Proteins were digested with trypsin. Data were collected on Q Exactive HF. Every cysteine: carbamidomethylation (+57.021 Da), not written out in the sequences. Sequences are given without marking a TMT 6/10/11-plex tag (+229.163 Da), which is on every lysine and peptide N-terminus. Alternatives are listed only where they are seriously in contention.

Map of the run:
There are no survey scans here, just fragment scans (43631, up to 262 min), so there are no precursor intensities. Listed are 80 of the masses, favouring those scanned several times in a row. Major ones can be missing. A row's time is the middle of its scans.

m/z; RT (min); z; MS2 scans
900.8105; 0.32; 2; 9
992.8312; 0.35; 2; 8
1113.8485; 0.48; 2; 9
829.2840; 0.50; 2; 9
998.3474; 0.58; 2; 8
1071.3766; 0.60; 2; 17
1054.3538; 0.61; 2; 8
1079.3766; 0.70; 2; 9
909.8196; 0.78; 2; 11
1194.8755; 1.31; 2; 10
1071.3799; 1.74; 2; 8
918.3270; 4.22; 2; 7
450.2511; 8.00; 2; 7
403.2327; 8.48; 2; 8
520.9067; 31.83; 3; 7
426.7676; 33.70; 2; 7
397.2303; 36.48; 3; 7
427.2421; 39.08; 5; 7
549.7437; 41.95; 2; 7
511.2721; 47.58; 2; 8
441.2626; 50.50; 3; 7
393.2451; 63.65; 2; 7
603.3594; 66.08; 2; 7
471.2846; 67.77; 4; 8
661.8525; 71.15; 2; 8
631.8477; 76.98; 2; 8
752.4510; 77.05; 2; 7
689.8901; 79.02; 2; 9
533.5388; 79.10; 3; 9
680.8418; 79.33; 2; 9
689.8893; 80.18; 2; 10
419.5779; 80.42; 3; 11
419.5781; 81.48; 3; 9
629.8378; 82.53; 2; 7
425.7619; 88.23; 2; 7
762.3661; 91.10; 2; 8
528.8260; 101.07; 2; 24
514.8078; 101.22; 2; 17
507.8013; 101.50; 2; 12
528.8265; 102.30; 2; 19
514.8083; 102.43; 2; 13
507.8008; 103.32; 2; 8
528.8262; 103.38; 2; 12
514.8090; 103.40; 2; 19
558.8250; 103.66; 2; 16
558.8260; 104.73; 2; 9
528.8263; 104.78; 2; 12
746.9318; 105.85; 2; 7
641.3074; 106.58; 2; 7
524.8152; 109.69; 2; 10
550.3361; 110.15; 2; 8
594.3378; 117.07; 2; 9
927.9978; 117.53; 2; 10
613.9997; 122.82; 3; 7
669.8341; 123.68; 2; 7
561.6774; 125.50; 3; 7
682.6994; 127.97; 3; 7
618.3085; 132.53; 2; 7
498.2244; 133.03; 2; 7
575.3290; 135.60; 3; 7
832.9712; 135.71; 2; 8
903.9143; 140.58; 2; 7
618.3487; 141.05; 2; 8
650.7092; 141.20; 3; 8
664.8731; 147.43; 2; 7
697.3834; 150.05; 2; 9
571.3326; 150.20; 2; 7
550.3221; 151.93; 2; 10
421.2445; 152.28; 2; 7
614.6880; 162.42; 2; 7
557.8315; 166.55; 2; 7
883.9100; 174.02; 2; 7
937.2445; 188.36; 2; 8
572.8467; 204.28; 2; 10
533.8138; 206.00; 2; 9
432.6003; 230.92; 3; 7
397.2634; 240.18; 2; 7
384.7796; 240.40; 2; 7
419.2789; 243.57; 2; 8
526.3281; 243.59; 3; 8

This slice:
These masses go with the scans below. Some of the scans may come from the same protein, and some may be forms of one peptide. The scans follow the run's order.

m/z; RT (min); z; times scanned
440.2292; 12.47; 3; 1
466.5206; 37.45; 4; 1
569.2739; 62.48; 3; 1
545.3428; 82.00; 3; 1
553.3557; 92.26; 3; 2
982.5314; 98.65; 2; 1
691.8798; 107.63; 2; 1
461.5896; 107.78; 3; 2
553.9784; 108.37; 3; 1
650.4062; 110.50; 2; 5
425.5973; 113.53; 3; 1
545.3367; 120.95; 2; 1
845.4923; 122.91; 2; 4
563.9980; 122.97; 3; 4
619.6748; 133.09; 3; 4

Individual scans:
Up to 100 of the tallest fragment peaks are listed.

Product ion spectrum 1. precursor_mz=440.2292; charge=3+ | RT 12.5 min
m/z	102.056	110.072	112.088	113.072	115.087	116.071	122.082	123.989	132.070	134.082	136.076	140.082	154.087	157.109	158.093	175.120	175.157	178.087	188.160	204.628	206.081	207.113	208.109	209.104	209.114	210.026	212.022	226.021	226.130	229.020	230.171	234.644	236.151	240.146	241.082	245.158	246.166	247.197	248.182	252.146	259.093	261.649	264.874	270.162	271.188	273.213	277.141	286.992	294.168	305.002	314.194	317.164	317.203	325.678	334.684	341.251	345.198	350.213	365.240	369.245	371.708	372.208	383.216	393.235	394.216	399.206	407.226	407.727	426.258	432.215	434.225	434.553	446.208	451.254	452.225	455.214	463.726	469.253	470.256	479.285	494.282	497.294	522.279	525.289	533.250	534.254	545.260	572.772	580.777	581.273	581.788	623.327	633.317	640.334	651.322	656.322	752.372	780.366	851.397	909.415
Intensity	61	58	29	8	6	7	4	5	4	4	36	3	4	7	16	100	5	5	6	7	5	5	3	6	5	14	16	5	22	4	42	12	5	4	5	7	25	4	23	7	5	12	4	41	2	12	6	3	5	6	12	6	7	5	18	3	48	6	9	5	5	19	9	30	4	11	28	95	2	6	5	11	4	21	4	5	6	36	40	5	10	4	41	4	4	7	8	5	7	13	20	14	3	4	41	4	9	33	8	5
Suggested sequence: YEEEAHRR - 99%
Ions assigned:
immonium E: 102.056
immonium H: 110.072
immonium R-NH3: 112.088
immonium Y: 136.076
y_1-H2O: 157.109
y_1-NH3: 158.093
y_1: 175.120
int AH: 209.104
y_3-NH3 2+: 226.130
tag ion: 230.171
y_3 2+: 234.644
int EE-H2O: 241.082
int EE: 259.093
y_4-NH3 2+: 261.649
y_4 2+: 270.162
int HR: 294.168
y_2-NH3: 314.194
y_5-H2O 2+: 325.678
y_5 2+: 334.684
a_1: 365.240
b_1: 393.235
y_6 2+: 399.206
parent-H2O 3+: 434.225
parent-NH3 3+: 434.553
y_3-NH3: 451.254
y_7-NH3 2+: 455.214
y_7 2+: 463.726
a_2: 494.282
b_2: 522.279
a_3: 623.327
b_3-H2O: 633.317
b_3: 651.322
a_4: 752.372
b_4: 780.366
b_5: 851.397
y_7-NH3: 909.415

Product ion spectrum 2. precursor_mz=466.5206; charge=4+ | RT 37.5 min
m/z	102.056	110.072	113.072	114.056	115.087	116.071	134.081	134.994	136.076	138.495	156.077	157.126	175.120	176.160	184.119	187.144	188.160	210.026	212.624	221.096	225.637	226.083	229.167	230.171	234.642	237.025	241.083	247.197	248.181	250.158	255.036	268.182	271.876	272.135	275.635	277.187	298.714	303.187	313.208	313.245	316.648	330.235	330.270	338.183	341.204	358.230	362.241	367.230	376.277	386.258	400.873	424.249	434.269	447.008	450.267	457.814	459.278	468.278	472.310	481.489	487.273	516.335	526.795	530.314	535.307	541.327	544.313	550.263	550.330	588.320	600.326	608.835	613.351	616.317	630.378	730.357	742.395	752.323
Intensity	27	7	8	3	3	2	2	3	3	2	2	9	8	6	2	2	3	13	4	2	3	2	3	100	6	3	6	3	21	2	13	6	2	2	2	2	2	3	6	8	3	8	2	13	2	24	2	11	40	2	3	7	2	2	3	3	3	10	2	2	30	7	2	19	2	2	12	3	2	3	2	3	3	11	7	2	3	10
Suggested sequence: QEENKEN(deam)RK - 85%
Ions assigned:
immonium E: 102.056
tag ion: 230.171
a_1: 330.235
b_1: 358.230
y_1: 376.277
a_2: 459.278
b_2: 487.273
b_5-H2O 2+: 535.307
b_5 2+: 544.313
a_3: 588.320
b_6-NH3 2+: 600.326
b_6 2+: 608.835
b_3: 616.317
y_3-NH3: 630.378
b_4: 730.357

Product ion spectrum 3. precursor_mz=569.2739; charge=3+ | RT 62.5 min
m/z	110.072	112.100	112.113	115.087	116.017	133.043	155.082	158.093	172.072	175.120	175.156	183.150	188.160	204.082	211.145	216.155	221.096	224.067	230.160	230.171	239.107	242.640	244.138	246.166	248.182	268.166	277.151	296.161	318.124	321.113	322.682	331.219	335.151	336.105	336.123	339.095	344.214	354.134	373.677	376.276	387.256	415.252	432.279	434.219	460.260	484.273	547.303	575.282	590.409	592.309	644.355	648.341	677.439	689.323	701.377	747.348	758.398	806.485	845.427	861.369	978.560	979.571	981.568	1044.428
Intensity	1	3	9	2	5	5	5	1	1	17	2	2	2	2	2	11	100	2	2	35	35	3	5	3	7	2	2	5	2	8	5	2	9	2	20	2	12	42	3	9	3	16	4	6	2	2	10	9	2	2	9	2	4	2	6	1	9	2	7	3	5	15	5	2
Suggested sequence: NACNGDSGGPLVCR - 99%
Ions assigned:
immonium C(cam): 133.043
y_1-NH3: 158.093
y_1: 175.120
tag ion: 230.171
int GPL: 268.166
y_2-NH3: 318.124
y_5 2+: 322.682
y_2: 335.151
b_1: 344.214
a_2: 387.256
b_2: 415.252
y_3: 434.219
y_4: 547.303
b_3: 575.282
y_5: 644.355
b_4: 689.323
y_6: 701.377
y_7: 758.398
y_8: 845.427
b_6: 861.369
b_9-H2O: 1044.428

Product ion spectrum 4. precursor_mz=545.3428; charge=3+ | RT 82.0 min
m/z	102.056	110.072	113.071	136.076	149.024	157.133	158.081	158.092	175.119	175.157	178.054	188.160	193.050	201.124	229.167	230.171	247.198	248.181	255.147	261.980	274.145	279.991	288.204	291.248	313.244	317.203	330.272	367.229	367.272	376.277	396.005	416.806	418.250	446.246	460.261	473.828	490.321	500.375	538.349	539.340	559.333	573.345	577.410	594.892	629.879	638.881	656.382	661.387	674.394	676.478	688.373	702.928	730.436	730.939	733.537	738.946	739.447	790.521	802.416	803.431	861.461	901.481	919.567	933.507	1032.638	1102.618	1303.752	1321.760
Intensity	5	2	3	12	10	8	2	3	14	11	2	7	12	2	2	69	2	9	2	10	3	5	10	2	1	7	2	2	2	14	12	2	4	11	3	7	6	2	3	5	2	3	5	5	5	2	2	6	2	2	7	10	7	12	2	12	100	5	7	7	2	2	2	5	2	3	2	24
Suggested sequence: SEIENVKK - 99%
Ions assigned:
immonium E: 102.056
tag ion: 230.171
b_1: 317.203
y_2 2+: 367.272
y_1: 376.277
y_3 2+: 416.806
a_2: 418.250
b_2: 446.246
y_4 2+: 473.828
y_5 2+: 538.349
parent-H2O 3+: 539.340
b_3: 559.333
y_6 2+: 594.892
b_7 2+: 629.879
b_4: 688.373
y_2: 733.537
b_5: 802.416
b_6: 901.481

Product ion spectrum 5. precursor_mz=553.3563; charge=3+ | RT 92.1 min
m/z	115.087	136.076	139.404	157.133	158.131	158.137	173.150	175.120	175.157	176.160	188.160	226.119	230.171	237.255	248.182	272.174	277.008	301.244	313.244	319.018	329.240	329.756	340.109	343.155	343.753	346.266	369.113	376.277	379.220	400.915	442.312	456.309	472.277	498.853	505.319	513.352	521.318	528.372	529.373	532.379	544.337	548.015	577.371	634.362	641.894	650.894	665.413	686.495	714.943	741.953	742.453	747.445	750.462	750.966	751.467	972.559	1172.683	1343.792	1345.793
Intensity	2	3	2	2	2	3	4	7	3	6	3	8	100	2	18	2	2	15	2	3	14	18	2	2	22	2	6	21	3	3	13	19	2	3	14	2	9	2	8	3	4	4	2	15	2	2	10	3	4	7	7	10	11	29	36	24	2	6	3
Suggested sequence: VKPQLEEK - 99%
Ions assigned:
tag ion: 230.171
a_1: 301.244
b_1: 329.240
b_2 2+: 343.753
y_1: 376.277
b_4 2+: 456.309
y_2: 505.319
b_6 2+: 577.371
y_3: 634.362
b_7 2+: 641.894
y_7 2+: 665.413
b_2: 686.495
y_4: 747.445
y_6: 972.559

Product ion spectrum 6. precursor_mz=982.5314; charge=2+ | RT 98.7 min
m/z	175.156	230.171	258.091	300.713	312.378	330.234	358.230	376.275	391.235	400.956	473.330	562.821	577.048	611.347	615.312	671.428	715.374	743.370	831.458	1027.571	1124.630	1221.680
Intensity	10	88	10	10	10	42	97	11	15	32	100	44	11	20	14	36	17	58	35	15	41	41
Suggested sequence: QPCQPPPVCPTPK - 99%
Ions assigned:
tag ion: 230.171
int PC: 258.091
a_1: 330.234
b_1: 358.230
y_1: 376.275
int PPPV: 391.235
y_2: 473.330
y_8 2+: 562.821
y_9 2+: 611.347
b_3: 615.312
y_4: 671.428
a_4: 715.374
b_4: 743.370
y_5: 831.458
y_7: 1027.571
y_8: 1124.630
y_9: 1221.680

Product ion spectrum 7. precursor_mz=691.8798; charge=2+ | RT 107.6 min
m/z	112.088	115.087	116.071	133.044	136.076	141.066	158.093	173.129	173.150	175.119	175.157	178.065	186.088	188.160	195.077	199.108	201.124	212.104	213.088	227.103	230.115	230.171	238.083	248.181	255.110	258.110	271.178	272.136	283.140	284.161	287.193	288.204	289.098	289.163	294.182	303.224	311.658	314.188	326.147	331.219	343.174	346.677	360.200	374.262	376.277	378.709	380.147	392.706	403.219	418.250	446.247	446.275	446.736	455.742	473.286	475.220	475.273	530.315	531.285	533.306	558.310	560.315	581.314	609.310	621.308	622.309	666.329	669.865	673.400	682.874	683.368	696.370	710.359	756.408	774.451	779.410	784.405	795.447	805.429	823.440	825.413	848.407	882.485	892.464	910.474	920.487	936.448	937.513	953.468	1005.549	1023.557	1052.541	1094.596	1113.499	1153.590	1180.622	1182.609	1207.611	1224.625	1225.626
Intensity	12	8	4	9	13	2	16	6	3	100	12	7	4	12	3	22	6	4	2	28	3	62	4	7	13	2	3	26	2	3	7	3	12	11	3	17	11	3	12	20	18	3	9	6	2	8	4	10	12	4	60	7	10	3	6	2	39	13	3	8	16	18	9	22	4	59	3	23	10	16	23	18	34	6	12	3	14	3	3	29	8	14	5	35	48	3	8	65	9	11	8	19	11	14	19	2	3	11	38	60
Suggested sequence: TDYTLSIANR - 99%
Ions assigned:
immonium R-NH3: 112.088
immonium Y: 136.076
y_1-NH3: 158.093
int LS-CO: 173.129
y_1: 175.119
int AN: 186.088
int LS: 201.124
tag ion: 230.171
y_2-NH3: 272.136
y_2: 289.163
a_1: 303.224
b_1: 331.219
y_3-NH3: 343.174
y_3: 360.200
int DYT: 380.147
a_2: 418.250
b_2: 446.247
y_4: 473.286
y_5: 560.315
a_3: 581.314
b_3: 609.310
y_6: 673.400
parent-H2O 2+: 682.874
parent-NH3 2+: 683.368
b_4: 710.359
y_7: 774.451
a_5: 795.447
b_5-H2O: 805.429
b_5: 823.440
a_6: 882.485
b_6-H2O: 892.464
b_6: 910.474
y_8-NH3: 920.487
y_8: 937.513
b_7-H2O: 1005.549
b_7: 1023.557
y_9: 1052.541
b_8: 1094.596
Likely interfering peptide: TSGM(ox)PEICQEYSGTLR [z=3] - y_2 288.204, y_4 446.275, b_3 475.273, y_5 533.306, b_4 622.309, y_6 696.370, y_7 825.413, b_6 848.407, y_8 953.468, y_9 1113.499

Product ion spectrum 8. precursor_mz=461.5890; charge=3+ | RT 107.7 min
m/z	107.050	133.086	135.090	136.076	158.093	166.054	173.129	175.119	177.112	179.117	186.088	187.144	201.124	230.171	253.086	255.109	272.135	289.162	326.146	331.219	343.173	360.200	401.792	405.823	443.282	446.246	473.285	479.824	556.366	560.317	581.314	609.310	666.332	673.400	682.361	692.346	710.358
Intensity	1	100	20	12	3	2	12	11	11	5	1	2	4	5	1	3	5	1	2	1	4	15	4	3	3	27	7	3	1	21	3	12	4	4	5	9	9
Same neutral mass as scan 7, at another charge and at about the same time. The peaks in common include scan 7's b_3, b_4, y_1, y_2, y_3, y_4, y_5 and y_6.
Suggested sequence: TDYTLSIANR - 99%
Ions assigned:
immonium Y: 136.076
y_1-NH3: 158.093
int LS-CO: 173.129
y_1: 175.119
int AN: 186.088
int LS: 201.124
tag ion: 230.171
y_2-NH3: 272.135
y_2: 289.162
b_1: 331.219
y_3-NH3: 343.173
y_3: 360.200
b_2: 446.246
y_4: 473.285
y_5: 560.317
a_3: 581.314
b_3: 609.310
y_6: 673.400
a_4: 682.361
b_4-H2O: 692.346
b_4: 710.358

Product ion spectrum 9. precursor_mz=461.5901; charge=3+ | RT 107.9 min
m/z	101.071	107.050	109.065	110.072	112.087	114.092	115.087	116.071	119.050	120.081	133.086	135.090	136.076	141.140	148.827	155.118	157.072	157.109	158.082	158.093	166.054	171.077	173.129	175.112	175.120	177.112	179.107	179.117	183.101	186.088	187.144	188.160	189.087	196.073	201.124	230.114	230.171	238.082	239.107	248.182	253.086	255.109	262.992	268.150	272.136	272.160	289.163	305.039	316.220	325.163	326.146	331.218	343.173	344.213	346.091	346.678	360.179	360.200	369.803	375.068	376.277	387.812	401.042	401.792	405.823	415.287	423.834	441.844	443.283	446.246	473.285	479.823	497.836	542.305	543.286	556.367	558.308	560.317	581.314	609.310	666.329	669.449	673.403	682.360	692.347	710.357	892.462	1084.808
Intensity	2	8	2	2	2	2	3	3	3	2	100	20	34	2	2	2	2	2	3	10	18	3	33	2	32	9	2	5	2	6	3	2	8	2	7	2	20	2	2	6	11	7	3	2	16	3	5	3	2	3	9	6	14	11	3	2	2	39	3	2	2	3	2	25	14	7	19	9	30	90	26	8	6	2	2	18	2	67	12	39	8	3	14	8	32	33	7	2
The same precursor as scan 8 and at about the same time. The peaks in common include scan 8's b_3, b_4, y_1, y_2, y_3, y_4, y_5 and y_6.
Suggested sequence: TDYTLSIANR - 99%
Ions assigned:
immonium R-NH3: 112.087
immonium Y: 136.076
y_1-H2O: 157.109
y_1-NH3: 158.093
int LS-CO: 173.129
y_1: 175.120
int AN: 186.088
int LS: 201.124
tag ion: 230.171
y_2-NH3: 272.136
int SIA: 272.160
y_2: 289.163
b_1: 331.218
y_3-NH3: 343.173
y_3: 360.200
b_2: 446.246
y_4: 473.285
y_5-H2O: 542.305
y_5-NH3: 543.286
y_5: 560.317
a_3: 581.314
b_3: 609.310
y_6: 673.403
a_4: 682.360
b_4-H2O: 692.347
b_4: 710.357
b_6-H2O: 892.462

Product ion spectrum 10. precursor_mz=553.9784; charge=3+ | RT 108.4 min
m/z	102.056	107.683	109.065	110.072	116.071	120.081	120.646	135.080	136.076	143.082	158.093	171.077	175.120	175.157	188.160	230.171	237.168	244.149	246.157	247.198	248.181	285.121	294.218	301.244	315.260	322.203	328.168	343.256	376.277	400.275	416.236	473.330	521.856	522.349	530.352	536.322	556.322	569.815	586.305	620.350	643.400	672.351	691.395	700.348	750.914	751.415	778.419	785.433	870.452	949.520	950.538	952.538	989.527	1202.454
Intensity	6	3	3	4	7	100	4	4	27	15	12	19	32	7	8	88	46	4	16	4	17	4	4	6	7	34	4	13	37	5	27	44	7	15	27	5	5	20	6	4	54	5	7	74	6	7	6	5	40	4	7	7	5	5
Suggested sequence: GEP(ox)GNIGFP(ox)GPK - 75%
Ions assigned:
immonium E: 102.056
immonium F: 120.081
int P(ox)G-CO: 143.082
int P(ox)G: 171.077
tag ion: 230.171
y_2 2+: 237.168
int P(ox)GN: 285.121
y_4 2+: 322.203
y_1: 376.277
b_2: 416.236
y_2: 473.330
y_3: 530.352
b_4: 586.305
y_4: 643.400
a_5: 672.351
b_5: 700.348
b_7: 870.452

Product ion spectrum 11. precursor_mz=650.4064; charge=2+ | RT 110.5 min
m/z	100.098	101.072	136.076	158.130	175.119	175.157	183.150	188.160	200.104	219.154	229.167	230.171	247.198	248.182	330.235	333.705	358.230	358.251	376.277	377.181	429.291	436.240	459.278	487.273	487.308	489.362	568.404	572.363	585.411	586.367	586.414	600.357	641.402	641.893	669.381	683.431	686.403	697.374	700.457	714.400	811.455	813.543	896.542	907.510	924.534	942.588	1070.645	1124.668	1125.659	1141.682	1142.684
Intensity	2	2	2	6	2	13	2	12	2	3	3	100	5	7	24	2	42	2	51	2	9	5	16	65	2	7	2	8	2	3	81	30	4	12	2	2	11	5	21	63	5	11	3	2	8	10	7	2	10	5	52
Suggested sequence: QELNPLK - 99%
Ions assigned:
immonium Q: 101.072
tag ion: 230.171
a_1: 330.235
b_1: 358.230
y_1: 376.277
a_2: 459.278
b_2: 487.273
y_2: 489.362
y_3-H2O: 568.404
a_3: 572.363
y_3: 586.414
b_3: 600.357
parent-H2O 2+: 641.402
parent-NH3 2+: 641.893
y_4-NH3: 683.431
a_4: 686.403
b_4-NH3: 697.374
y_4: 700.457
b_4: 714.400
b_5: 811.455
y_5: 813.543
a_6: 896.542
b_6-NH3: 907.510
b_6: 924.534
y_6: 942.588

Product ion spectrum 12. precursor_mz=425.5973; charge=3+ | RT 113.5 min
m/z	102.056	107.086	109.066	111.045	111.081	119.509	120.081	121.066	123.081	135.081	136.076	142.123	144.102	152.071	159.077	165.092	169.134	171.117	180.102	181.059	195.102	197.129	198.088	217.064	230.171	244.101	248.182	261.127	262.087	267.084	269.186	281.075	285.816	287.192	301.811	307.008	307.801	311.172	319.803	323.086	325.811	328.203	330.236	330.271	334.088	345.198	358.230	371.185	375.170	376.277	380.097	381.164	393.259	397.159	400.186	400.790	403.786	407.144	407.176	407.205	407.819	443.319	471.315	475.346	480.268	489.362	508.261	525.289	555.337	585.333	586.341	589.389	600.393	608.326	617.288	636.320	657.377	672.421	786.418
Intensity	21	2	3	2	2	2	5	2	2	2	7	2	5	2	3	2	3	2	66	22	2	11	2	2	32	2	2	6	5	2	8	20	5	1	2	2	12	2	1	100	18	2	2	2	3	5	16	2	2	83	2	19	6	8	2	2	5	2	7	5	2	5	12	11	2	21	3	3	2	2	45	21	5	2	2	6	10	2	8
Suggested sequence: GALDAELK - 99%
Ions assigned:
immonium E: 102.056
tag ion: 230.171
b_1: 287.192
a_2: 330.236
b_2: 358.230
y_1: 376.277
a_3: 443.319
b_3: 471.315
y_2: 489.362
b_4: 586.341
y_3-H2O: 600.393
b_5: 657.377
y_4-NH3: 672.421
b_6: 786.418

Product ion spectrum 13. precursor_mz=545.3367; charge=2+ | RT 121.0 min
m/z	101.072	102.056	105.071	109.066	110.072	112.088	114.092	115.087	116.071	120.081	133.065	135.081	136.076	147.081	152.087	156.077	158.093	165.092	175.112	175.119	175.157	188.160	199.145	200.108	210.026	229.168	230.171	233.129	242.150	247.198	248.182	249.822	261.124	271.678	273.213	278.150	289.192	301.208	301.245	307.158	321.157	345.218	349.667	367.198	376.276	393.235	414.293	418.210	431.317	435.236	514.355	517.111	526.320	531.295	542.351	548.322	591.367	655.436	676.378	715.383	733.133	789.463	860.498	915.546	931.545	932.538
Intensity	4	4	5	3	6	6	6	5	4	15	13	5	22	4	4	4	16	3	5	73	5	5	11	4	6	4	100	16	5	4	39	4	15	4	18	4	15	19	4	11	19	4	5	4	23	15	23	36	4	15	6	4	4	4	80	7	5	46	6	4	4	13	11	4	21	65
Suggested sequence: ALQLPYR - 98%
Ions assigned:
immonium Q: 101.072
immonium R-NH3: 112.088
immonium Y: 136.076
y_1-NH3: 158.093
y_1: 175.119
tag ion: 230.171
int PY-CO: 233.129
int LQ: 242.150
int PY: 261.124
a_1: 273.213
b_1: 301.208
y_2-NH3: 321.157
b_2: 414.293
y_3-NH3: 418.210
y_3: 435.236
a_3: 514.355
y_4-NH3: 531.295
b_3: 542.351
y_4: 548.322
b_4: 655.436
y_5: 676.378
y_6: 789.463
b_6: 915.546

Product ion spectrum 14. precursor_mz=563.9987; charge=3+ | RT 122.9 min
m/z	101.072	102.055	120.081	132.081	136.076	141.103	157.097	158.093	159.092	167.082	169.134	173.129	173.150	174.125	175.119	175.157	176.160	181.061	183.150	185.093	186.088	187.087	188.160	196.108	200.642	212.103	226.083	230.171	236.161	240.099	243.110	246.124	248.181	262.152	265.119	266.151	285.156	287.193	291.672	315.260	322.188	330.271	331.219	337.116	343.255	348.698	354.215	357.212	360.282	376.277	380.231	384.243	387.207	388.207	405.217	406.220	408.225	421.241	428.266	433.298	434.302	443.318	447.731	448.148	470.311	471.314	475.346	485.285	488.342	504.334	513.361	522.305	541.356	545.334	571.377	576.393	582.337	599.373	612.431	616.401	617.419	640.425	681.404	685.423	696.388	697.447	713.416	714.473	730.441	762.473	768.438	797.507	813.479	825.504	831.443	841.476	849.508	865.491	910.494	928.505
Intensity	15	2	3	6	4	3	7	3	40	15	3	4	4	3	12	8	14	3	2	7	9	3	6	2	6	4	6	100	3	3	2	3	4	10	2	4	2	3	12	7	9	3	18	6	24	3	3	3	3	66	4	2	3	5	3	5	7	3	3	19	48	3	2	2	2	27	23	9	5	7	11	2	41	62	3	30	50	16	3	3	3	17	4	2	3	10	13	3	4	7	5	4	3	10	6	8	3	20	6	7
Suggested sequence: LQQNQSWTVK - 99%
Ions assigned:
immonium Q: 101.072
immonium W: 159.092
tag ion: 230.171
a_1: 315.260
b_1: 343.255
y_1: 376.277
int WTV: 387.207
a_2: 443.318
b_2: 471.314
y_2: 475.346
a_3: 571.377
y_3: 576.393
b_3: 599.373
a_4: 685.423
b_4-NH3: 696.388
b_4: 713.416
y_4: 762.473
a_5: 813.479
b_5: 841.476
y_5: 849.508
b_6-H2O: 910.494
b_6: 928.505

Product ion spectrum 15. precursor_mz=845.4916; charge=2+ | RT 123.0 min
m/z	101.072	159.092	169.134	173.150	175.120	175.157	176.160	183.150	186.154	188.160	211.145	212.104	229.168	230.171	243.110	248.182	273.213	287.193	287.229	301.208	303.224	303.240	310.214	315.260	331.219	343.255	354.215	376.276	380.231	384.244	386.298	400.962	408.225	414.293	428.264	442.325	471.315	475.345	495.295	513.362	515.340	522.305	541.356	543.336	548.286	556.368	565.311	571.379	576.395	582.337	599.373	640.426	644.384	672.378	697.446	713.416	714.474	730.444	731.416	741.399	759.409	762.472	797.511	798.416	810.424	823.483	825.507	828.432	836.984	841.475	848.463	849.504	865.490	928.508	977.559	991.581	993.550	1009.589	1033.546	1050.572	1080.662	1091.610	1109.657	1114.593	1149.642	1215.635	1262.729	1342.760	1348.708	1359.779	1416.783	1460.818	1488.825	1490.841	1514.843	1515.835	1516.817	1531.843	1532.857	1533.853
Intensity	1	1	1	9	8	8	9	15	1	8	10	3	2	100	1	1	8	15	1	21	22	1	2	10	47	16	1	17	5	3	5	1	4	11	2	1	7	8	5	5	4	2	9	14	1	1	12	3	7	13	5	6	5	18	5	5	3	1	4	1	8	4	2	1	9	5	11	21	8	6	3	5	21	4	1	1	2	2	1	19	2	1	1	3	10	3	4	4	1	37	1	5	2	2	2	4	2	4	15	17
Same neutral mass as scan 14, in a different charge state and at about the same time. The peaks in common include scan 14's b_4, b_5, b_6, y_1, y_2, y_3, y_4 and y_5.
Suggested sequence: LQQNQSWTVK - 99%
Ions assigned:
immonium Q: 101.072
immonium W: 159.092
tag ion: 230.171
a_1: 315.260
b_1: 343.255
y_1: 376.276
b_2: 471.315
y_2: 475.345
a_3: 571.379
y_3: 576.395
b_3: 599.373
b_4: 713.416
y_4: 762.472
parent-NH3 2+: 836.984
b_5: 841.475
y_5: 849.504
b_6: 928.508
y_6: 977.559
y_7: 1091.610
b_7: 1114.593
b_8: 1215.635

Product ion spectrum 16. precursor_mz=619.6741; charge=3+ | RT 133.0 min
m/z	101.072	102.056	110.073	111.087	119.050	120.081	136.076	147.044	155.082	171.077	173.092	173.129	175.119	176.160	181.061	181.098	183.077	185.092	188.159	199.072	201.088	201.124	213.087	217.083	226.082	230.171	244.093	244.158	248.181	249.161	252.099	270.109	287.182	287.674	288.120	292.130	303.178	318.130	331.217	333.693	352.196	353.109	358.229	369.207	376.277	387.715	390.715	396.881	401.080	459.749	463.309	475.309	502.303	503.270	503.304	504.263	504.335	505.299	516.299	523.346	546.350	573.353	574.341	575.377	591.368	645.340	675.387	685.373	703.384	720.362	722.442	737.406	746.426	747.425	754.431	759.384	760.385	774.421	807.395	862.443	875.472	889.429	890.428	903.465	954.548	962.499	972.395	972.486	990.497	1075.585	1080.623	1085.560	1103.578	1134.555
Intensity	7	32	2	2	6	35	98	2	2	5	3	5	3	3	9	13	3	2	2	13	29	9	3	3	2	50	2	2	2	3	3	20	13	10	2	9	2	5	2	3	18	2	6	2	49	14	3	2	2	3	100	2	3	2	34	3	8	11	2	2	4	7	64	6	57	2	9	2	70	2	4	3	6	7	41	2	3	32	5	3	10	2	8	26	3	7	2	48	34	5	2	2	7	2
Suggested sequence: QFIENGSEFAQK as its M+1 isotope - 85%
Ions assigned:
immonium Q: 101.072
immonium E: 102.056
immonium F: 120.081
tag ion: 230.171
y_2-NH3 2+: 244.158
b_1: 358.229
y_1: 376.277
y_2: 504.335
b_2: 505.299
y_3: 575.377
y_4: 722.442
b_4: 747.425

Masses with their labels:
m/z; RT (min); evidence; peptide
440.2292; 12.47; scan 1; YEEEAHRR
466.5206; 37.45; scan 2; QEENKEN(deam)RK
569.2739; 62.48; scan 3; NACNGDSGGPLVCR
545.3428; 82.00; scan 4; SEIENVKK
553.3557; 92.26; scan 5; VKPQLEEK
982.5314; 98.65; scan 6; QPCQPPPVCPTPK
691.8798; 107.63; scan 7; TDYTLSIANR
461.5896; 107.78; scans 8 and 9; TDYTLSIANR
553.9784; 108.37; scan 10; GEP(ox)GNIGFP(ox)GPK (uncertain)
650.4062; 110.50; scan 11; QELNPLK
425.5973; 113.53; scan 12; GALDAELK
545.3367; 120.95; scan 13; ALQLPYR
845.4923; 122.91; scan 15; LQQNQSWTVK
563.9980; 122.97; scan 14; LQQNQSWTVK
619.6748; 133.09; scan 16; QFIENGSEFAQK as its M+1 isotope